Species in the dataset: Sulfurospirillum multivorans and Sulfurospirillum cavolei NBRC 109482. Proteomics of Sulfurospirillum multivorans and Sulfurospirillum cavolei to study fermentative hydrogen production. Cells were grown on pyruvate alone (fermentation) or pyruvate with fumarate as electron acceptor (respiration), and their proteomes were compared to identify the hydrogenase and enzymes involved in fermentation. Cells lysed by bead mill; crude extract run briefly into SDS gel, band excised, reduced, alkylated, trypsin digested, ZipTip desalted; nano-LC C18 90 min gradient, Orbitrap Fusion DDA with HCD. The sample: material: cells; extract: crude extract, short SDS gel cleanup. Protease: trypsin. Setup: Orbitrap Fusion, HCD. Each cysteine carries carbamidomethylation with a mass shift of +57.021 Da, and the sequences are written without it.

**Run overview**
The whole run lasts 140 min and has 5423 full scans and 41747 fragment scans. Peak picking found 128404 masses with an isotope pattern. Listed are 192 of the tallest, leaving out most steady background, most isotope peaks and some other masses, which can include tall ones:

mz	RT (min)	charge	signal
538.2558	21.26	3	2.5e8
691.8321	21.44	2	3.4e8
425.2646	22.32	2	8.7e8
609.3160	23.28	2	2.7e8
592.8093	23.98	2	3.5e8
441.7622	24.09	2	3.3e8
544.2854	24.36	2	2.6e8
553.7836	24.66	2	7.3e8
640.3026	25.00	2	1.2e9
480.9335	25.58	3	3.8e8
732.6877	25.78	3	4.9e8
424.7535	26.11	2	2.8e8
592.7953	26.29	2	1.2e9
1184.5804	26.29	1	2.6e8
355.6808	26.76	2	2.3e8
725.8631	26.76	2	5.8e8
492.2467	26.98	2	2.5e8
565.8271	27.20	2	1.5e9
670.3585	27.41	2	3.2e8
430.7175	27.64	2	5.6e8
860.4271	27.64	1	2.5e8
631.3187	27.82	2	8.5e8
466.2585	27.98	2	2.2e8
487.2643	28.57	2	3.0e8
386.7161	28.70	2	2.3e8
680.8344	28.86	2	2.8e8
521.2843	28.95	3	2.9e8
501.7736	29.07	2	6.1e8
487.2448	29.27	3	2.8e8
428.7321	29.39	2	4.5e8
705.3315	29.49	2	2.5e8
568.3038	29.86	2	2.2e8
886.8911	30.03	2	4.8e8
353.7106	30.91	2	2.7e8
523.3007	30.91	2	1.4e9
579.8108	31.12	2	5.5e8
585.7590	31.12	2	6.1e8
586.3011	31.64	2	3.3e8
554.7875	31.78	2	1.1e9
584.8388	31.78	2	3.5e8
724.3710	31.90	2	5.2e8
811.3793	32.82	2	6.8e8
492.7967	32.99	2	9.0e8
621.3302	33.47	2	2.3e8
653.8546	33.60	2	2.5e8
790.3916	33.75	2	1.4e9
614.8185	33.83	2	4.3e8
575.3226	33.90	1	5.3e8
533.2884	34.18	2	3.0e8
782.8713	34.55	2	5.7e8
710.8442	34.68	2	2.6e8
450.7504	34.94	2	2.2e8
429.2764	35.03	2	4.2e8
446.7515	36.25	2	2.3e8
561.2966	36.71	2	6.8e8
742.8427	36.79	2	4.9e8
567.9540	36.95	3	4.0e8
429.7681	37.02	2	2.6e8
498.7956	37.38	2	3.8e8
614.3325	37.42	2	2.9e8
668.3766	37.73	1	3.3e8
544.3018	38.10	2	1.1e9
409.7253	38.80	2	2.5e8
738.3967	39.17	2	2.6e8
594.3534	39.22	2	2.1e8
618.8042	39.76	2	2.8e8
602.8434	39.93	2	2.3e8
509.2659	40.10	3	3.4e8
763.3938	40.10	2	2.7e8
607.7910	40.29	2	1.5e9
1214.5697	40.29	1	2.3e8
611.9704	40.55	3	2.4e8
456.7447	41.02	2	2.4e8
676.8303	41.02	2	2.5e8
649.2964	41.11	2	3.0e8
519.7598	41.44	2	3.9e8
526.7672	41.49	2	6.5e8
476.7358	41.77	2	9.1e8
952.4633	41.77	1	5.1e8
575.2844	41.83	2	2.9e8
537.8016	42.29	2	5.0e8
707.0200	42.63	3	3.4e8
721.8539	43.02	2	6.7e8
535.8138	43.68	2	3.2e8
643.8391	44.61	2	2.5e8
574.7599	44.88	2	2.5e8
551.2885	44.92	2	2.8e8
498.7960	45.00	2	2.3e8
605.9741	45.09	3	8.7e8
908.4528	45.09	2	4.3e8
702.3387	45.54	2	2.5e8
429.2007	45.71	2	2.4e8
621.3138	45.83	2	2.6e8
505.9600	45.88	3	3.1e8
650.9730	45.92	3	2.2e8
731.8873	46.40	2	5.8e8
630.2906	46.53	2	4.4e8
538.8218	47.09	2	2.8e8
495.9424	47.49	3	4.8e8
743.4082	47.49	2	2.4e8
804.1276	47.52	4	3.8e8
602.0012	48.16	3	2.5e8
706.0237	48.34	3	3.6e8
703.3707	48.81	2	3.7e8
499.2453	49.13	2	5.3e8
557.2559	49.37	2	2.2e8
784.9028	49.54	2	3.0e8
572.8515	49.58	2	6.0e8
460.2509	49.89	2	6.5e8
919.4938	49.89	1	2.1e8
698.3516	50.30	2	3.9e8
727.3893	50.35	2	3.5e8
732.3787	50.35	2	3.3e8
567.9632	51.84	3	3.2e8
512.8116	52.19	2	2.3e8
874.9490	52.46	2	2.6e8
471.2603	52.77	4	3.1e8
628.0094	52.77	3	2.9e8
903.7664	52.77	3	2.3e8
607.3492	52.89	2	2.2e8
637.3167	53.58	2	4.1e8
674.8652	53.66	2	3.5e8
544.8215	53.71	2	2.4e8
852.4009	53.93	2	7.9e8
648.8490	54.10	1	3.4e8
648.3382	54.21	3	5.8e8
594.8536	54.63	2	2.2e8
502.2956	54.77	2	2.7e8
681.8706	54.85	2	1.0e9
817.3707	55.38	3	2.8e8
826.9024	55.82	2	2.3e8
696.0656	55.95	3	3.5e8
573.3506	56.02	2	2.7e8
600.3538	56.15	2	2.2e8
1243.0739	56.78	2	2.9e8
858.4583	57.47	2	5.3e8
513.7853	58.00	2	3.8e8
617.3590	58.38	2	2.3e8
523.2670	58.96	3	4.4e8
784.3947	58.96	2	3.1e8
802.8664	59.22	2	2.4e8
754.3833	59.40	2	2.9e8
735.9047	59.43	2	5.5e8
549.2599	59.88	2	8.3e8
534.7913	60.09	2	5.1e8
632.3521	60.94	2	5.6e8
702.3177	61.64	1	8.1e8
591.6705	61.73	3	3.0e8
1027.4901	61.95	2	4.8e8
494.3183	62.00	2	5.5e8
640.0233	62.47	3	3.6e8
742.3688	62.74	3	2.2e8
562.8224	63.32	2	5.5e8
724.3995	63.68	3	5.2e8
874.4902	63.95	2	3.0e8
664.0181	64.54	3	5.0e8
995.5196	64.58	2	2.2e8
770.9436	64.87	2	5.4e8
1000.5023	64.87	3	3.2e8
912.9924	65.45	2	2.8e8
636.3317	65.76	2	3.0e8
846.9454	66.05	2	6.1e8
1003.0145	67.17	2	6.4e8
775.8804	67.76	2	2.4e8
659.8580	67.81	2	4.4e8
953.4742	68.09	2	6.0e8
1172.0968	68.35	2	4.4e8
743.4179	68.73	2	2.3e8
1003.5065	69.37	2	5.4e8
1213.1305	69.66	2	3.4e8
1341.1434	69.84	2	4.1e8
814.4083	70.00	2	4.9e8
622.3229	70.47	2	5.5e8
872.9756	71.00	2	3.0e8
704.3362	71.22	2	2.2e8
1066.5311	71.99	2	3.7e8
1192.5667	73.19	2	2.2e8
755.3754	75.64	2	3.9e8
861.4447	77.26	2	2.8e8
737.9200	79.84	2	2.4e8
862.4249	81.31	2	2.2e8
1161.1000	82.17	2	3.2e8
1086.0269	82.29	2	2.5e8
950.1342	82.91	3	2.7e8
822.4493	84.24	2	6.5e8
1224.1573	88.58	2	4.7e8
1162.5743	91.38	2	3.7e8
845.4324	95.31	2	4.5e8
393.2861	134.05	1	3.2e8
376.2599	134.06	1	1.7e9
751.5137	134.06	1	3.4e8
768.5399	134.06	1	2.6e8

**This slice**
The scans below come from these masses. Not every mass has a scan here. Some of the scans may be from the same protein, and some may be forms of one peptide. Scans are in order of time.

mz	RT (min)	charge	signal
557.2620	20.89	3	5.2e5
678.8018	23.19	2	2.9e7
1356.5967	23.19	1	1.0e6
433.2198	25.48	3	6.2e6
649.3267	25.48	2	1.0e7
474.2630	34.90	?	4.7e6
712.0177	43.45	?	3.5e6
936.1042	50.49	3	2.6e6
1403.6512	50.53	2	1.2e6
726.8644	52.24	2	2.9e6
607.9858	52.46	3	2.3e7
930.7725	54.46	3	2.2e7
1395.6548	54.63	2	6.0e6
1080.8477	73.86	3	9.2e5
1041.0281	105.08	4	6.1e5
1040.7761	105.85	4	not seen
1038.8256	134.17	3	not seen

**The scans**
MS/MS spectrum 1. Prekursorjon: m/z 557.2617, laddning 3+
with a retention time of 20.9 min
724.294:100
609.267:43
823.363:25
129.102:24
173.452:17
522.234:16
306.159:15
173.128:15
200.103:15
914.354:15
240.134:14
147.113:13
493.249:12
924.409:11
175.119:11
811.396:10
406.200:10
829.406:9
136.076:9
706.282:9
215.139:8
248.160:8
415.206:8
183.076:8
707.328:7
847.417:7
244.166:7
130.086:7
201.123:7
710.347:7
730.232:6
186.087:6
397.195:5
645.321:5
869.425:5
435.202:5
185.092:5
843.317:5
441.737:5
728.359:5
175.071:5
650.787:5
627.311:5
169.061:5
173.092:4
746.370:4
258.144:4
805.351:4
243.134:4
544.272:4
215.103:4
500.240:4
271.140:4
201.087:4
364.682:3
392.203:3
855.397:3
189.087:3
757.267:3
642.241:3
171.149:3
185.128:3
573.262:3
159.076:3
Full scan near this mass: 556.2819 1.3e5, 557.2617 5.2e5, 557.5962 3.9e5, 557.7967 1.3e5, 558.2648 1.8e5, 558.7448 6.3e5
Candidate sequences:
#1 GQKETTTTVDSSEMR: 99%
Assignments:
* 169.061 = b_2-NH3
* 173.128 = internal-TV-CO
* 175.071 = internal-SS
* 175.119 = y_1
* 186.087 = b_2
* 201.123 = internal-TV
* 215.103 = internal-VD
* 240.134 = internal-KE-H2O
* 258.144 = internal-KE
* 306.159 = y_2
* 364.682 = b_7-H2O²⁺
* 415.206 = b_8-H2O²⁺
* 435.202 = y_3
* 522.234 = y_4
* 544.272 = b_5
* 609.267 = y_5
* 627.311 = b_6-H2O
* 645.321 = b_6
* 706.282 = y_6-H2O
* 724.294 = y_6
* 728.359 = b_7-H2O
* 746.370 = b_7
* 805.351 = y_7-H2O
* 823.363 = y_7
* 829.406 = b_8-H2O
* 847.417 = b_8
* 924.409 = y_8

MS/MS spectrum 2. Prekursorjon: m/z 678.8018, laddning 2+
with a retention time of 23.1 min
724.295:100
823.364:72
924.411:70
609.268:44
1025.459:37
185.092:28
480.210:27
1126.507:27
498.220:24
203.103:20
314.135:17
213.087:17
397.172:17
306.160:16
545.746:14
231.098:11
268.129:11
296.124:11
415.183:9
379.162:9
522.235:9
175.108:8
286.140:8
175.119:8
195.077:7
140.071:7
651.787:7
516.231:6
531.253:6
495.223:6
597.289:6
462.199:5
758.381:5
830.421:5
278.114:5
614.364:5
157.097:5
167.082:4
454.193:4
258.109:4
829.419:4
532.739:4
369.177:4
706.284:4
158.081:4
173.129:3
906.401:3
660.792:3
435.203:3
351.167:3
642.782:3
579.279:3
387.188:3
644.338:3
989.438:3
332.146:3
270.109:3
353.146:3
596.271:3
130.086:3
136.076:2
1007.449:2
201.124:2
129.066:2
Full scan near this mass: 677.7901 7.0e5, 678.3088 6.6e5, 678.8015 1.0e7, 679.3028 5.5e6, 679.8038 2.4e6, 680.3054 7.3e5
Relative to scan 1, this peptide measures about 313.17 Da lighter. Shared peaks include that scan's y_1, y_2, y_3, y_4, y_5, y_6, y_7 and y_8. Moved by the same mass: scan 1's b_5 to 231.098 (b_2 here), b_6 to 332.146 (b_3 here).
Candidate sequences:
#1 ETTTTVDSSEMR: 99%
Assignments:
* 173.129 = internal-TV-CO
* 175.119 = y_1
* 201.124 = internal-TV
* 203.103 = a_2
* 213.087 = b_2-H2O
* 231.098 = b_2
* 306.160 = y_2
* 314.135 = b_3-H2O
* 332.146 = b_3
* 415.183 = b_4-H2O
* 435.203 = y_3
* 454.193 = y_8-NH3²⁺
* 516.231 = b_5-H2O
* 522.235 = y_4
* 609.268 = y_5
* 706.284 = y_6-H2O
* 724.295 = y_6
* 823.364 = y_7
* 906.401 = y_8-H2O
* 924.411 = y_8
* 1007.449 = y_9-H2O
* 1025.459 = y_9
* 1126.507 = y_10

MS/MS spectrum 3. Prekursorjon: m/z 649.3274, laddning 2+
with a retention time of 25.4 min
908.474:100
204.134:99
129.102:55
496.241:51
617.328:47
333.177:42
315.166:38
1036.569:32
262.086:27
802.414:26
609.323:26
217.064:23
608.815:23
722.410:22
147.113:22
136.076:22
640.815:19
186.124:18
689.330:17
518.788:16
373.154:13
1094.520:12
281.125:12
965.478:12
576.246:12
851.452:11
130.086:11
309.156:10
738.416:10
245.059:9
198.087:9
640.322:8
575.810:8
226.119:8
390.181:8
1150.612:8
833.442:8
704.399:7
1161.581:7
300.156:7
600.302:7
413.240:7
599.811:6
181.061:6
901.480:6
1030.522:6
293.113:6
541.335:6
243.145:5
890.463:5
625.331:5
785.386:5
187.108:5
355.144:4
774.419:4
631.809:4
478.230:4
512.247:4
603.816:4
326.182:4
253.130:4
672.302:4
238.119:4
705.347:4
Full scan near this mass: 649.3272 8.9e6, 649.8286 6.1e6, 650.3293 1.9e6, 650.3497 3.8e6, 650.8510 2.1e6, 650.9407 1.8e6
Candidate sequences:
#1 M(ox)NKGELLYEGK: 99%
Assignments:
* 129.102 = y_1-H2O
* 130.086 = y_1-NH3
* 136.076 = Imm-Y
* 147.113 = y_1
* 186.124 = y_2-H2O
* 187.108 = y_2-NH3
* 198.087 = b_2-CH4SO
* 204.134 = y_2
* 243.145 = internal-NK
* 245.059 = b_2-NH3
* 262.086 = b_2
* 293.113 = internal-YE
* 300.156 = internal-GEL
* 315.166 = y_3-H2O
* 326.182 = b_3-CH4SO
* 333.177 = y_3
* 373.154 = b_3-NH3
* 390.181 = b_3
* 413.240 = internal-GELL
* 478.230 = y_4-H2O
* 496.241 = y_4
* 512.247 = b_5-CH4SO
* 518.788 = y_9²⁺
* 575.810 = y_10²⁺
* 576.246 = b_5
* 609.323 = y_5
* 617.328 = p-CH4SO²⁺
* 625.331 = b_6-CH4SO
* 640.322 = p-H2O²⁺
* 640.815 = p-NH3²⁺
* 672.302 = b_6-NH3
* 689.330 = b_6
* 704.399 = y_6-H2O
* 722.410 = y_6
* 738.416 = b_7-CH4SO
* 774.419 = a_7
* 785.386 = b_7-NH3
* 802.414 = b_7
* 833.442 = y_7-H2O
* 851.452 = y_7
* 890.463 = y_8-H2O
* 901.480 = b_8-CH4SO
* 908.474 = y_8
* 965.478 = b_8
* 1030.522 = b_9-CH4SO
* 1036.569 = y_9
* 1094.520 = b_9
* 1150.612 = y_10

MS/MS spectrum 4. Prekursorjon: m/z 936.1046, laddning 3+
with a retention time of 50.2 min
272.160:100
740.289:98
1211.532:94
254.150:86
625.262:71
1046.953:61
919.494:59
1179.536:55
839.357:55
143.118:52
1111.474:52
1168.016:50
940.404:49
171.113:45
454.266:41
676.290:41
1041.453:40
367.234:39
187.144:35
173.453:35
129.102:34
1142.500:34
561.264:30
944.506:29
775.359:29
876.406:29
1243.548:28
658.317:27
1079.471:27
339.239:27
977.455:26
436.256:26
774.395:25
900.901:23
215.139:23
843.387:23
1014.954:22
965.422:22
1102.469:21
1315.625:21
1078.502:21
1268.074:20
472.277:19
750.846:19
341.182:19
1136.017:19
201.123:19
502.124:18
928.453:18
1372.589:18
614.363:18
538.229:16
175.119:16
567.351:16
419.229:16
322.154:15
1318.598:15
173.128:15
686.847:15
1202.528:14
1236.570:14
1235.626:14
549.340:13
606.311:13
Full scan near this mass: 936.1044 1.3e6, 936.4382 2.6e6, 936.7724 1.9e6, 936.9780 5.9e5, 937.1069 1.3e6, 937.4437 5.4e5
Candidate sequences:
#1 GLTLSLEYEDGQKETTTTVDSSEM(ox)R: 99%
Assignments:
* 143.118 = a_2
* 171.113 = b_2
* 173.128 = internal-LS-CO
* 175.119 = y_1
* 187.144 = internal-LT-CO
* 201.123 = internal-LS
* 215.139 = internal-LT
* 254.150 = b_3-H2O
* 272.160 = b_3
* 322.154 = y_2
* 367.234 = b_4-H2O
* 454.266 = b_5-H2O
* 472.277 = b_5
* 538.229 = y_4
* 561.264 = y_5-CH4SO
* 567.351 = b_6-H2O
* 625.262 = y_5
* 676.290 = y_6-CH4SO
* 740.289 = y_6
* 750.846 = y_13²⁺
* 775.359 = y_7-CH4SO
* 839.357 = y_7
* 843.387 = y_15²⁺
* 876.406 = y_8-CH4SO
* 900.901 = y_16²⁺
* 940.404 = y_8
* 965.422 = y_17²⁺
* 977.455 = y_9-CH4SO
* 1014.954 = y_18-CH4SO²⁺
* 1041.453 = y_9
* 1046.953 = y_18²⁺
* 1078.502 = y_10-CH4SO
* 1079.471 = y_19-CH4SO²⁺
* 1102.469 = y_19-H2O²⁺
* 1111.474 = y_19²⁺
* 1136.017 = y_20-CH4SO²⁺
* 1142.500 = y_10
* 1168.016 = y_20²⁺
* 1179.536 = y_21-CH4SO²⁺
* 1202.528 = y_21-H2O²⁺
* 1211.532 = y_21²⁺
* 1243.548 = y_11
* 1268.074 = y_22²⁺
* 1318.598 = y_23²⁺
* 1372.589 = y_12

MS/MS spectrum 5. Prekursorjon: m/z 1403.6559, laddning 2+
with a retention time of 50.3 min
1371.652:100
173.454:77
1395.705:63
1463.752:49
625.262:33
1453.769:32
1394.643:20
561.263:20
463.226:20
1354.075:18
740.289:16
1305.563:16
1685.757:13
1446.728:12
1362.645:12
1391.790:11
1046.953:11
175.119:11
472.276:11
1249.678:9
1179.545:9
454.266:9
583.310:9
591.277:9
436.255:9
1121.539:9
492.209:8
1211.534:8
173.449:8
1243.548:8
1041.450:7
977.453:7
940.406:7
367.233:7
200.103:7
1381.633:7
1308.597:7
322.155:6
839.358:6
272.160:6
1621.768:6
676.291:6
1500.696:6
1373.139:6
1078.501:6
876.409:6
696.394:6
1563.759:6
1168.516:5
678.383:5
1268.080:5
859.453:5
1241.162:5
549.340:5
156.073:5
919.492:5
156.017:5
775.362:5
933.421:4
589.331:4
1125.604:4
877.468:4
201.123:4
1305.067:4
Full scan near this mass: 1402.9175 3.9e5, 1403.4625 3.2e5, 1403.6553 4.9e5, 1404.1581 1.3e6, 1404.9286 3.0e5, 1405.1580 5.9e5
The same neutral mass as scan 4, in a different charge state and at about the same time. Recurring here: scan 4's y_6, y_7, y_8, y_9, y_11, y_18²⁺, y_21²⁺ and y_22²⁺.
Candidate sequences:
#1 GLTLSLEYEDGQKETTTTVDSSEM(ox)R: 99%
Assignments:
* 175.119 = y_1
* 272.160 = b_3
* 322.155 = y_2
* 367.233 = b_4-H2O
* 454.266 = b_5-H2O
* 472.276 = b_5
* 561.263 = y_5-CH4SO
* 625.262 = y_5
* 676.291 = y_6-CH4SO
* 696.394 = b_7-H2O
* 740.289 = y_6
* 775.362 = y_7-CH4SO
* 839.358 = y_7
* 859.453 = b_8-H2O
* 876.409 = y_8-CH4SO
* 877.468 = b_8
* 940.406 = y_8
* 977.453 = y_9-CH4SO
* 1041.450 = y_9
* 1046.953 = y_18²⁺
* 1078.501 = y_10-CH4SO
* 1121.539 = b_10
* 1179.545 = y_11-CH4SO
* 1211.534 = y_21²⁺
* 1243.548 = y_11
* 1268.080 = y_22²⁺
* 1308.597 = y_12-CH4SO
* 1371.652 = p-CH4SO²⁺
* 1394.643 = p-H2O²⁺
* 1500.696 = y_13
* 1563.759 = b_14
* 1621.768 = y_15-CH4SO
* 1685.757 = y_15

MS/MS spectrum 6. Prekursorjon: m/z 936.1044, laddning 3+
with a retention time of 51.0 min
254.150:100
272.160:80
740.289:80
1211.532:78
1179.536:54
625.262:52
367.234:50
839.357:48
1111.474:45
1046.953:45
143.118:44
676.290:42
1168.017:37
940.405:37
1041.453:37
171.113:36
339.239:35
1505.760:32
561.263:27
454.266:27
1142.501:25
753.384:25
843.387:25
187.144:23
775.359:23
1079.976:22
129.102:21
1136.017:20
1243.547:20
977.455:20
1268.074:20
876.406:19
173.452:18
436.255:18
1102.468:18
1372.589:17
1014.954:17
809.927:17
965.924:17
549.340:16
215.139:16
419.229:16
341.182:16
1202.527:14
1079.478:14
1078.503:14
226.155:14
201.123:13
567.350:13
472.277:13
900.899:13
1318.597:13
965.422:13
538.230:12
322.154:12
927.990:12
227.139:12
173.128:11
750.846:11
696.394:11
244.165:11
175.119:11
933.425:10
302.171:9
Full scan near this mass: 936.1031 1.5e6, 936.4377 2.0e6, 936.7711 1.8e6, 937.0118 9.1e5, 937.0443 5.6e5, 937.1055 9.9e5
Same precursor as scan 4. Shared peaks include that scan's y_16²⁺, y_17²⁺, y_18²⁺, y_19²⁺, y_20²⁺, y_21²⁺, y_22²⁺ and y_23²⁺.
Candidate sequences:
#1 GLTLSLEYEDGQKETTTTVDSSEM(ox)R: 99%
Assignments:
* 143.118 = a_2
* 171.113 = b_2
* 173.128 = internal-LS-CO
* 175.119 = y_1
* 187.144 = internal-LT-CO
* 201.123 = internal-LS
* 215.139 = internal-LT
* 244.165 = a_3
* 254.150 = b_3-H2O
* 272.160 = b_3
* 302.171 = internal-TLS
* 322.154 = y_2
* 367.234 = b_4-H2O
* 454.266 = b_5-H2O
* 472.277 = b_5
* 538.230 = y_4
* 561.263 = y_5-CH4SO
* 567.350 = b_6-H2O
* 625.262 = y_5
* 676.290 = y_6-CH4SO
* 696.394 = b_7-H2O
* 740.289 = y_6
* 750.846 = y_13²⁺
* 775.359 = y_7-CH4SO
* 839.357 = y_7
* 843.387 = y_15²⁺
* 876.406 = y_8-CH4SO
* 900.899 = y_16²⁺
* 933.425 = y_17-CH4SO²⁺
* 940.405 = y_8
* 965.422 = y_17²⁺
* 965.924 = y_17²⁺ isotope
* 977.455 = y_9-CH4SO
* 1014.954 = y_18-CH4SO²⁺
* 1041.453 = y_9
* 1046.953 = y_18²⁺
* 1078.503 = y_10-CH4SO
* 1079.478 = y_19-CH4SO²⁺
* 1079.976 = y_19-CH4SO²⁺ isotope
* 1102.468 = y_19-H2O²⁺
* 1111.474 = y_19²⁺
* 1136.017 = y_20-CH4SO²⁺
* 1142.501 = y_10
* 1168.017 = y_20²⁺
* 1179.536 = y_21-CH4SO²⁺
* 1202.527 = y_21-H2O²⁺
* 1211.532 = y_21²⁺
* 1243.547 = y_11
* 1268.074 = y_22²⁺
* 1318.597 = y_23²⁺
* 1372.589 = y_12

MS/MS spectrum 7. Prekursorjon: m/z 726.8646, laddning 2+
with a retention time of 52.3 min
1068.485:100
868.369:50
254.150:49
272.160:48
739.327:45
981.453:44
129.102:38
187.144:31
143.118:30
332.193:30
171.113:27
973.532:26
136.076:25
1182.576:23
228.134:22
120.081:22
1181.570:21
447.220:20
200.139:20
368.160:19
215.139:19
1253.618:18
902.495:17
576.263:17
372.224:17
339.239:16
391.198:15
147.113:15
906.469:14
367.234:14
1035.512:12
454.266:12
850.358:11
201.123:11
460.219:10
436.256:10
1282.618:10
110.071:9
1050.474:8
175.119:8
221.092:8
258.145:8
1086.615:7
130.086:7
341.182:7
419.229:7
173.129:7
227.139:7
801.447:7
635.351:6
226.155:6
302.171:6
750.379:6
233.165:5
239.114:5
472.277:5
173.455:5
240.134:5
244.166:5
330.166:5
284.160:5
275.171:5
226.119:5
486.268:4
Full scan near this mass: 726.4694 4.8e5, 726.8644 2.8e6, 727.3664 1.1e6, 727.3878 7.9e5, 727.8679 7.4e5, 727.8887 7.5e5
Against scan 6, the neutral mass is about 1353.58 Da lighter. Shared peaks include scan 6's b_2, b_3 and b_5.
Candidate sequences:
#1 GLTLSLEYEDGQK: 99%
Assignments:
* 129.102 = y_1-H2O
* 130.086 = y_1-NH3
* 136.076 = Imm-Y
* 143.118 = a_2
* 147.113 = y_1
* 171.113 = b_2
* 173.129 = internal-LS-CO
* 187.144 = internal-LT-CO
* 201.123 = internal-LS
* 215.139 = internal-LT
* 244.166 = a_3
* 254.150 = b_3-H2O
* 258.145 = y_2-NH3
* 272.160 = b_3
* 275.171 = y_2
* 284.160 = internal-TLS-H2O
* 302.171 = internal-TLS
* 330.166 = internal-SLE
* 332.193 = y_3
* 367.234 = b_4-H2O
* 447.220 = y_4
* 454.266 = b_5-H2O
* 472.277 = b_5
* 576.263 = y_5
* 739.327 = y_6
* 850.358 = y_7-H2O
* 868.369 = y_7
* 981.453 = y_8
* 1050.474 = y_9-H2O
* 1068.485 = y_9
* 1181.570 = y_10
* 1282.618 = y_11
Probably co-isolated: AKAFEGVDFEALR, 2+, precursor 726.88. Ions: y_1 175.119, b_2 200.139, y_5 635.351, y_6 750.379, y_8 906.469, y_9 1035.512, y_10 1182.576, y_11 1253.618

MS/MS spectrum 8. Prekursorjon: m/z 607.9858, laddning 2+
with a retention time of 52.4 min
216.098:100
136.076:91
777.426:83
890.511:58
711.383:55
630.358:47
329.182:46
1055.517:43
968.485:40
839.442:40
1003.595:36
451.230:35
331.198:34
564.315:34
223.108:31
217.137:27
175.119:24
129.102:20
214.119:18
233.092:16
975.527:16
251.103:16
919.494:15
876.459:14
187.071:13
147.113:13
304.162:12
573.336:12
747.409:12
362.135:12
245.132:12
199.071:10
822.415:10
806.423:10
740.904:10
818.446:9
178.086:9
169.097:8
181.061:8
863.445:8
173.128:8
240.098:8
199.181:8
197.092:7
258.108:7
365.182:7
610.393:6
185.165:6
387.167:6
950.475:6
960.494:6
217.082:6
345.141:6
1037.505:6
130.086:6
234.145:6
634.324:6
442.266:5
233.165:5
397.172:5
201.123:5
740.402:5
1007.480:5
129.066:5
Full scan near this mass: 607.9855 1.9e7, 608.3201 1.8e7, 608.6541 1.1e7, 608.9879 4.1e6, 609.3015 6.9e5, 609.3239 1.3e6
Candidate sequences: no reliable match

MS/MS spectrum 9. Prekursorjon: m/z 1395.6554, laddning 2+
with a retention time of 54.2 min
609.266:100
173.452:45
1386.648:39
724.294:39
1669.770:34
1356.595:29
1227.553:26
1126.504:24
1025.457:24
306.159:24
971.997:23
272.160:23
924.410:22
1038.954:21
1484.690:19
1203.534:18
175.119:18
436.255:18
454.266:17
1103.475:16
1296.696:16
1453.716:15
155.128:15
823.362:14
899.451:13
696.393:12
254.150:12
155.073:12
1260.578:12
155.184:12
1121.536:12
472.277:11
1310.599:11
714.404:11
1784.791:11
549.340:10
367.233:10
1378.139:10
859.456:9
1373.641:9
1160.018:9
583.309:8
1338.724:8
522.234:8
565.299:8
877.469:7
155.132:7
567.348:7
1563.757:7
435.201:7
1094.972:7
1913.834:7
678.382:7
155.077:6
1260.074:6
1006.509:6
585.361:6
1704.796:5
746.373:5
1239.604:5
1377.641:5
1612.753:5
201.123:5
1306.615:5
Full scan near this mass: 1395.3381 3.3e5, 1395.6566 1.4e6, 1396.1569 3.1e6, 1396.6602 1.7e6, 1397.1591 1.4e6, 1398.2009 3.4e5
Against scan 6, this peptide measures about 16.00 Da lighter. Shared peaks include scan 6's b_3, b_5 and y_1. Shifted by that mass: that scan's y_2 to 306.159, y_4 to 522.234, y_5 to 609.266, y_6 to 724.294, y_7 to 823.362.
Candidate sequences:
#1 GLTLSLEYEDGQKETTTTVDSSEMR: 99%
Assignments:
* 175.119 = y_1
* 201.123 = internal-LS
* 254.150 = b_3-H2O
* 272.160 = b_3
* 306.159 = y_2
* 367.233 = b_4-H2O
* 435.201 = y_3
* 454.266 = b_5-H2O
* 472.277 = b_5
* 522.234 = y_4
* 567.348 = b_6-H2O
* 585.361 = b_6
* 609.266 = y_5
* 696.393 = b_7-H2O
* 714.404 = b_7
* 724.294 = y_6
* 823.362 = y_7
* 859.456 = b_8-H2O
* 877.469 = b_8
* 924.410 = y_8
* 1006.509 = b_9
* 1025.457 = y_9
* 1038.954 = y_18²⁺
* 1094.972 = y_19-NH3²⁺
* 1103.475 = y_19²⁺
* 1121.536 = b_10
* 1126.504 = y_10
* 1160.018 = y_20²⁺
* 1203.534 = y_21²⁺
* 1227.553 = y_11
* 1260.074 = y_22²⁺
* 1260.578 = y_22²⁺ isotope
* 1306.615 = b_12
* 1310.599 = y_23²⁺
* 1356.595 = y_12
* 1386.648 = p-H2O²⁺
* 1484.690 = y_13
* 1563.757 = b_14
* 1612.753 = y_14
* 1669.770 = y_15
* 1784.791 = y_16
* 1913.834 = y_17

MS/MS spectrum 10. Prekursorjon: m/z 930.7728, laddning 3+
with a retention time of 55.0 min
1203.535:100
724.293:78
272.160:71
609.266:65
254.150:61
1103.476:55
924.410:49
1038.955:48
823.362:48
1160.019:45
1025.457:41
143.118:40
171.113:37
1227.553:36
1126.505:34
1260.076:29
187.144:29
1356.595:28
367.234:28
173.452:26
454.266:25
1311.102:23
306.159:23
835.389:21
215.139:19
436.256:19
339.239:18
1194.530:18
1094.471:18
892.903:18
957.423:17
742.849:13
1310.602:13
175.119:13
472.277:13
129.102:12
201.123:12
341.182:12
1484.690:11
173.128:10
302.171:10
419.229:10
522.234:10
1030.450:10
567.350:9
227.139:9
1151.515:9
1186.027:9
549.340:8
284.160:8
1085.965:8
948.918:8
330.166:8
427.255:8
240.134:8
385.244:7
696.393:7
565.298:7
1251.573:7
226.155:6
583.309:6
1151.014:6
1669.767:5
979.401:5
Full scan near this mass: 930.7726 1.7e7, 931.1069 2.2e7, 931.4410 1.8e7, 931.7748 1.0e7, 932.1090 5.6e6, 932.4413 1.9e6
Same neutral mass as scan 9, in a different charge state. Shared peaks include scan 9's y_13, y_15, y_18²⁺, y_19²⁺, y_20²⁺, y_21²⁺, y_22²⁺ and y_23²⁺.
Candidate sequences:
#1 GLTLSLEYEDGQKETTTTVDSSEMR: 99%
Assignments:
* 143.118 = a_2
* 171.113 = b_2
* 173.128 = internal-LS-CO
* 175.119 = y_1
* 187.144 = internal-LT-CO
* 201.123 = internal-LS
* 215.139 = internal-LT
* 254.150 = b_3-H2O
* 272.160 = b_3
* 284.160 = internal-TLS-H2O
* 302.171 = internal-TLS
* 306.159 = y_2
* 330.166 = internal-SLE
* 367.234 = b_4-H2O
* 385.244 = b_4
* 454.266 = b_5-H2O
* 472.277 = b_5
* 522.234 = y_4
* 567.350 = b_6-H2O
* 609.266 = y_5
* 696.393 = b_7-H2O
* 724.293 = y_6
* 742.849 = y_13²⁺
* 823.362 = y_7
* 835.389 = y_15²⁺
* 892.903 = y_16²⁺
* 924.410 = y_8
* 948.918 = y_17-NH3²⁺
* 957.423 = y_17²⁺
* 1025.457 = y_9
* 1030.450 = y_18-NH3²⁺
* 1038.955 = y_18²⁺
* 1094.471 = y_19-H2O²⁺
* 1103.476 = y_19²⁺
* 1126.505 = y_10
* 1151.014 = y_20-H2O²⁺
* 1151.515 = y_20-NH3²⁺
* 1160.019 = y_20²⁺
* 1194.530 = y_21-H2O²⁺
* 1203.535 = y_21²⁺
* 1227.553 = y_11
* 1251.573 = y_22-NH3²⁺
* 1260.076 = y_22²⁺
* 1310.602 = y_23²⁺
* 1311.102 = y_23²⁺ isotope
* 1356.595 = y_12
* 1484.690 = y_13
* 1669.767 = y_15

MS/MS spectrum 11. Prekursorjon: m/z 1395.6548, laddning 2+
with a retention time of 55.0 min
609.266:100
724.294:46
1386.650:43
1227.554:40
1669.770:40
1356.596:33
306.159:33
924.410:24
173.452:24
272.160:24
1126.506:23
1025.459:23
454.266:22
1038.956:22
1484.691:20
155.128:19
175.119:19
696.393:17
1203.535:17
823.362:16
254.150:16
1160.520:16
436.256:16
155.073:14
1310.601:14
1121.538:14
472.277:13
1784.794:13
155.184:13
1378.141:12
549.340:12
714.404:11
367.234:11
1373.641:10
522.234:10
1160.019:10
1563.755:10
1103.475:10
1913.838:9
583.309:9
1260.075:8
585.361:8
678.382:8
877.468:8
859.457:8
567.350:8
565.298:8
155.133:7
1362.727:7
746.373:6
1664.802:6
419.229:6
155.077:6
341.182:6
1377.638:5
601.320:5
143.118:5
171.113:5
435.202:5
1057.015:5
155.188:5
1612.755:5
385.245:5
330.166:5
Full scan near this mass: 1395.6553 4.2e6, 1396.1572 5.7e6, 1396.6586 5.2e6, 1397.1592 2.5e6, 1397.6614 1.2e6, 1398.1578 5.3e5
Same precursor as scan 9. Shared peaks include that scan's y_16, y_17, y_18²⁺, y_19²⁺, y_20²⁺, y_21²⁺, y_22²⁺ and y_23²⁺.
Candidate sequences:
#1 GLTLSLEYEDGQKETTTTVDSSEMR: 99%
Assignments:
* 143.118 = a_2
* 171.113 = b_2
* 175.119 = y_1
* 254.150 = b_3-H2O
* 272.160 = b_3
* 306.159 = y_2
* 330.166 = internal-SLE
* 367.234 = b_4-H2O
* 385.245 = b_4
* 435.202 = y_3
* 454.266 = b_5-H2O
* 472.277 = b_5
* 522.234 = y_4
* 567.350 = b_6-H2O
* 585.361 = b_6
* 609.266 = y_5
* 696.393 = b_7-H2O
* 714.404 = b_7
* 724.294 = y_6
* 823.362 = y_7
* 859.457 = b_8-H2O
* 877.468 = b_8
* 924.410 = y_8
* 1025.459 = y_9
* 1038.956 = y_18²⁺
* 1103.475 = y_19²⁺
* 1121.538 = b_10
* 1126.506 = y_10
* 1160.019 = y_20²⁺
* 1160.520 = y_20²⁺ isotope
* 1203.535 = y_21²⁺
* 1227.554 = y_11
* 1260.075 = y_22²⁺
* 1310.601 = y_23²⁺
* 1356.596 = y_12
* 1386.650 = p-H2O²⁺
* 1484.691 = y_13
* 1563.755 = b_14
* 1612.755 = y_14
* 1664.802 = b_15
* 1669.770 = y_15
* 1784.794 = y_16
* 1913.838 = y_17

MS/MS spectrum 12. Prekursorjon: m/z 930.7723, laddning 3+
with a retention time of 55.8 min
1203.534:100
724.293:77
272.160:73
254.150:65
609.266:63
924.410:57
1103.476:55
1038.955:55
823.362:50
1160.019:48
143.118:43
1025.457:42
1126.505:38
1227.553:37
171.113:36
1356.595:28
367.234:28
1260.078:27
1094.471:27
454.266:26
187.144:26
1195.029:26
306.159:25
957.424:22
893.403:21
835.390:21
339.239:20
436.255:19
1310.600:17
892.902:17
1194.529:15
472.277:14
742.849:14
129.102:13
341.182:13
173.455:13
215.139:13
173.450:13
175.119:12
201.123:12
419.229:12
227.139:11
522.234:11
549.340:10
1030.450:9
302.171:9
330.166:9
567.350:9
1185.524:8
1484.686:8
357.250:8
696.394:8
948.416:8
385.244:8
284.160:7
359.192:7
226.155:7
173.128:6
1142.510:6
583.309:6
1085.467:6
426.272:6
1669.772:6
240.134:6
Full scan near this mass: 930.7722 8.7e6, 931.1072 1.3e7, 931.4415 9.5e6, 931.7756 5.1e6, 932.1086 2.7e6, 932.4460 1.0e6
Same neutral mass as scan 11, at another charge. The peaks in common include scan 11's y_13, y_15, y_18²⁺, y_19²⁺, y_20²⁺, y_21²⁺, y_22²⁺ and y_23²⁺.
Candidate sequences:
#1 GLTLSLEYEDGQKETTTTVDSSEMR: 99%
Assignments:
* 143.118 = a_2
* 171.113 = b_2
* 173.128 = internal-LS-CO
* 175.119 = y_1
* 187.144 = internal-LT-CO
* 201.123 = internal-LS
* 215.139 = internal-LT
* 254.150 = b_3-H2O
* 272.160 = b_3
* 284.160 = internal-TLS-H2O
* 302.171 = internal-TLS
* 306.159 = y_2
* 330.166 = internal-SLE
* 341.182 = internal-KET-H2O
* 357.250 = a_4
* 359.192 = internal-KET
* 367.234 = b_4-H2O
* 385.244 = b_4
* 454.266 = b_5-H2O
* 472.277 = b_5
* 522.234 = y_4
* 567.350 = b_6-H2O
* 609.266 = y_5
* 696.394 = b_7-H2O
* 724.293 = y_6
* 742.849 = y_13²⁺
* 823.362 = y_7
* 835.390 = y_15²⁺
* 892.902 = y_16²⁺
* 893.403 = y_16²⁺ isotope
* 924.410 = y_8
* 948.416 = y_17-H2O²⁺
* 957.424 = y_17²⁺
* 1025.457 = y_9
* 1030.450 = y_18-NH3²⁺
* 1038.955 = y_18²⁺
* 1094.471 = y_19-H2O²⁺
* 1103.476 = y_19²⁺
* 1126.505 = y_10
* 1160.019 = y_20²⁺
* 1194.529 = y_21-H2O²⁺
* 1195.029 = y_21-NH3²⁺
* 1203.534 = y_21²⁺
* 1227.553 = y_11
* 1260.078 = y_22²⁺
* 1310.600 = y_23²⁺
* 1356.595 = y_12
* 1484.686 = y_13
* 1669.772 = y_15

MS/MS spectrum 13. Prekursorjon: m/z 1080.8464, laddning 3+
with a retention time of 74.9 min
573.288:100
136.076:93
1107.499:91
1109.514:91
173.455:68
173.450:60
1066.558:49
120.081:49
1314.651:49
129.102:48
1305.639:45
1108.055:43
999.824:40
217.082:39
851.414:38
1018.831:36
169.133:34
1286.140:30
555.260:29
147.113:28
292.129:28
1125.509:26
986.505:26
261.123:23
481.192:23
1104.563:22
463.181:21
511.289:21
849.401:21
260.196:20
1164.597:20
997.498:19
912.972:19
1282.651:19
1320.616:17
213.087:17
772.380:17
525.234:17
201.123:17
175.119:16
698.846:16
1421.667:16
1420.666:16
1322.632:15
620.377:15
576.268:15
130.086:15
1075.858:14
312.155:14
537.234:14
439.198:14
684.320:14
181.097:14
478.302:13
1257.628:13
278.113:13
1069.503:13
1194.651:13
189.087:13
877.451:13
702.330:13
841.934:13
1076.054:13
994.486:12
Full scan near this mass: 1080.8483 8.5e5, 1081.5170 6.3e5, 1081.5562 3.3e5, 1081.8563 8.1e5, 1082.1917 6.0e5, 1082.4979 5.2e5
Candidate sequences: no reliable match

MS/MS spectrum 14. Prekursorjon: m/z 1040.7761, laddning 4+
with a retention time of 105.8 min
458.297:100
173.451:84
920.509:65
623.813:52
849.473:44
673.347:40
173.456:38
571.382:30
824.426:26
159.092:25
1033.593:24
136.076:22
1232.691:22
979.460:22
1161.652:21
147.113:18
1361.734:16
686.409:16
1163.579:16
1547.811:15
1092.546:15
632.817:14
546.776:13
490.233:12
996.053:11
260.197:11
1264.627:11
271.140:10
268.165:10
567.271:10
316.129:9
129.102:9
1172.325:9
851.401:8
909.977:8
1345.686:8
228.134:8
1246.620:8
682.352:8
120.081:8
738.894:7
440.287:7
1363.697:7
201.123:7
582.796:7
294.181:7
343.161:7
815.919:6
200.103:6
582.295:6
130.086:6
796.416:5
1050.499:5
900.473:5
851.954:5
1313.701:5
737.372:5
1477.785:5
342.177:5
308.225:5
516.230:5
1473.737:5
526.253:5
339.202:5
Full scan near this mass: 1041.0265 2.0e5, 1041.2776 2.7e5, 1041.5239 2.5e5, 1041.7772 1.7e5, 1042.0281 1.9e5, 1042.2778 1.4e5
Candidate sequences:
#1 INQDAHTAGALATVLNGVAVDTESTYWEAQIAYDLPTIK: 99%
Assignments:
* 129.102 = y_1-H2O
* 130.086 = y_1-NH3
* 136.076 = Imm-Y
* 147.113 = y_1
* 159.092 = Imm-W
* 200.103 = internal-AQ
* 201.123 = internal-TV
* 228.134 = b_2
* 260.197 = y_2
* 271.140 = internal-NGV
* 316.129 = internal-WE
* 342.177 = internal-NGVA
* 440.287 = y_4-H2O
* 458.297 = y_4
* 490.233 = b_10²⁺
* 546.776 = b_11²⁺
* 571.382 = y_5
* 582.295 = b_12²⁺
* 582.796 = b_12²⁺ isotope
* 623.813 = b_13-H2O²⁺
* 632.817 = b_13²⁺
* 673.347 = b_14-H2O²⁺
* 682.352 = b_14²⁺
* 686.409 = y_6
* 738.894 = b_15²⁺
* 815.919 = b_17-NH3²⁺
* 824.426 = b_17²⁺
* 849.473 = y_7
* 851.401 = b_8
* 900.473 = b_19-H2O²⁺
* 920.509 = y_8
* 979.460 = b_10
* 1033.593 = y_9
* 1092.546 = b_11
* 1161.652 = y_10
* 1163.579 = b_12
* 1232.691 = y_11
* 1246.620 = b_13-H2O
* 1264.627 = b_13
* 1345.686 = b_14-H2O
* 1361.734 = y_12
* 1363.697 = b_14
* 1547.811 = y_13

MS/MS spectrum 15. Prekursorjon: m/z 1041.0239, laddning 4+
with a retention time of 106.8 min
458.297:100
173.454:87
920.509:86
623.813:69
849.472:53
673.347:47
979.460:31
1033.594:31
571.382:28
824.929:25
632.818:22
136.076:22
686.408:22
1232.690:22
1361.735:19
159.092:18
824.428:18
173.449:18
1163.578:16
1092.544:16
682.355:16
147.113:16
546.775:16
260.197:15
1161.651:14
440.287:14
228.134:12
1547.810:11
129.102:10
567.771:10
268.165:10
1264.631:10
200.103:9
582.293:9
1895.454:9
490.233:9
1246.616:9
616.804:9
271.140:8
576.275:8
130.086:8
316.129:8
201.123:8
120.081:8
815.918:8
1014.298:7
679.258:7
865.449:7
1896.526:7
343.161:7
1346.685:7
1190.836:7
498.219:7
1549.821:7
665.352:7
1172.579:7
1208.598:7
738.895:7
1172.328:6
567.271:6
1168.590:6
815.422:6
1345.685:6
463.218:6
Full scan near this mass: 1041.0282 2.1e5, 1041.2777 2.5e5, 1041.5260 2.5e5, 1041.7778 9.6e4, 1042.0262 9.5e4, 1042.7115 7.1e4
Candidate sequences:
#1 INQDAHTAGALATVLN(deam)GVAVDTESTYWEAQIAYDLPTIK: 45%
#2 INQDAHTAGALATVLNGVAVDTESTYWEAQIAYDLPTIK with an M+1 precursor: 10%
The extra dalton could be deamidation or an isotope peak.
Assignments, assuming the first:
* 129.102 = y_1-H2O
* 130.086 = y_1-NH3
* 136.076 = Imm-Y
* 147.113 = y_1
* 159.092 = Imm-W
* 200.103 = internal-AQ
* 201.123 = internal-TV
* 228.134 = b_2
* 260.197 = y_2
* 316.129 = internal-WE
* 343.161 = internal-N(deam)GVA
* 440.287 = y_4-H2O
* 458.297 = y_4
* 463.218 = internal-IAYD
* 490.233 = b_10²⁺
* 546.775 = b_11²⁺
* 571.382 = y_5
* 582.293 = b_12²⁺
* 623.813 = b_13-H2O²⁺
* 632.818 = b_13²⁺
* 673.347 = b_14-H2O²⁺
* 682.355 = b_14²⁺
* 686.408 = y_6
* 738.895 = b_15²⁺
* 815.918 = b_17-H2O²⁺
* 849.472 = y_7
* 865.449 = b_18-H2O²⁺
* 920.509 = y_8
* 979.460 = b_10
* 1033.594 = y_9
* 1092.544 = b_11
* 1161.651 = y_10
* 1163.578 = b_12
* 1232.690 = y_11
* 1246.616 = b_13-H2O
* 1264.631 = b_13
* 1345.685 = b_14-H2O
* 1346.685 = b_14-H2O isotope
* 1361.735 = y_12
* 1547.810 = y_13

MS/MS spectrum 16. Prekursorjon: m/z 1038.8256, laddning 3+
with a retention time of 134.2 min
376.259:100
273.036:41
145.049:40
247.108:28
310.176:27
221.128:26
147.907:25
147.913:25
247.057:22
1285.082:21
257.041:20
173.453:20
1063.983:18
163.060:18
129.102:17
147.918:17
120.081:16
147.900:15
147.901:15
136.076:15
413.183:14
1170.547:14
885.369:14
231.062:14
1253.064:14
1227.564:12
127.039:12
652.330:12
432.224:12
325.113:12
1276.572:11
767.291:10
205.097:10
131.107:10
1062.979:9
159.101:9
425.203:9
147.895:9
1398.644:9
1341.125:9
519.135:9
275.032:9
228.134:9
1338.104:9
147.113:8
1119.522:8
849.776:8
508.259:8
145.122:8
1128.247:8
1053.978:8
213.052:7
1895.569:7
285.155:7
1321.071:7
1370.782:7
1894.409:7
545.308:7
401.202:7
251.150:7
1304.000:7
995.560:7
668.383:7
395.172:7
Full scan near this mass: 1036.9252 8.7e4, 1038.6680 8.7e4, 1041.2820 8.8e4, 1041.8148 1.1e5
Candidate sequences: no reliable match

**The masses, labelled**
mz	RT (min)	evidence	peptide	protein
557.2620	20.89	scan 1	GQKETTTTVDSSEMR	Outer membrane porin (A0AA86AMI0)
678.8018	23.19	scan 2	ETTTTVDSSEMR	Outer membrane porin (A0AA86AMI0)
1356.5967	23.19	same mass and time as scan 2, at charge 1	ETTTTVDSSEMR	Outer membrane porin (A0AA86AMI0)
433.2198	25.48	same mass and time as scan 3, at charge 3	M(ox)NKGELLYEGK	purC
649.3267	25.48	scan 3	M(ox)NKGELLYEGK	purC
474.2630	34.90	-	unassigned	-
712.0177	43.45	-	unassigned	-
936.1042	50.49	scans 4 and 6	GLTLSLEYEDGQKETTTTVDSSEM(ox)R	Outer membrane porin (A0AA86AMI0)
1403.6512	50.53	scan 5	GLTLSLEYEDGQKETTTTVDSSEM(ox)R	Outer membrane porin (A0AA86AMI0)
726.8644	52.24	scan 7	GLTLSLEYEDGQK	Outer membrane porin (A0AA86AMI0)
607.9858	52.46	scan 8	unassigned	-
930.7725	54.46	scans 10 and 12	GLTLSLEYEDGQKETTTTVDSSEMR	Outer membrane porin (A0AA86AMI0)
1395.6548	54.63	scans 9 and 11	GLTLSLEYEDGQKETTTTVDSSEMR	Outer membrane porin (A0AA86AMI0)
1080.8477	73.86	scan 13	unassigned	-
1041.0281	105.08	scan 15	INQDAHTAGALATVLN(deam)GVAVDTESTYWEAQIAYDLPTIK (only a guess)	Outer membrane porin (A0AA86AMI0), if the peptide is right
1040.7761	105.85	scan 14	INQDAHTAGALATVLNGVAVDTESTYWEAQIAYDLPTIK	Outer membrane porin (A0AA86AMI0)
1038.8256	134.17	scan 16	unassigned	-

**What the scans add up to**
- Scans 1, 2, 4, 5, 6, 7, 9, 10, 11, 12 and 14: 5 peptides of Outer membrane porin (SMUL_0926, A0AA86AMI0). These scans cover residues 378-441 of its 448 residues. Scan 15 may belong here too.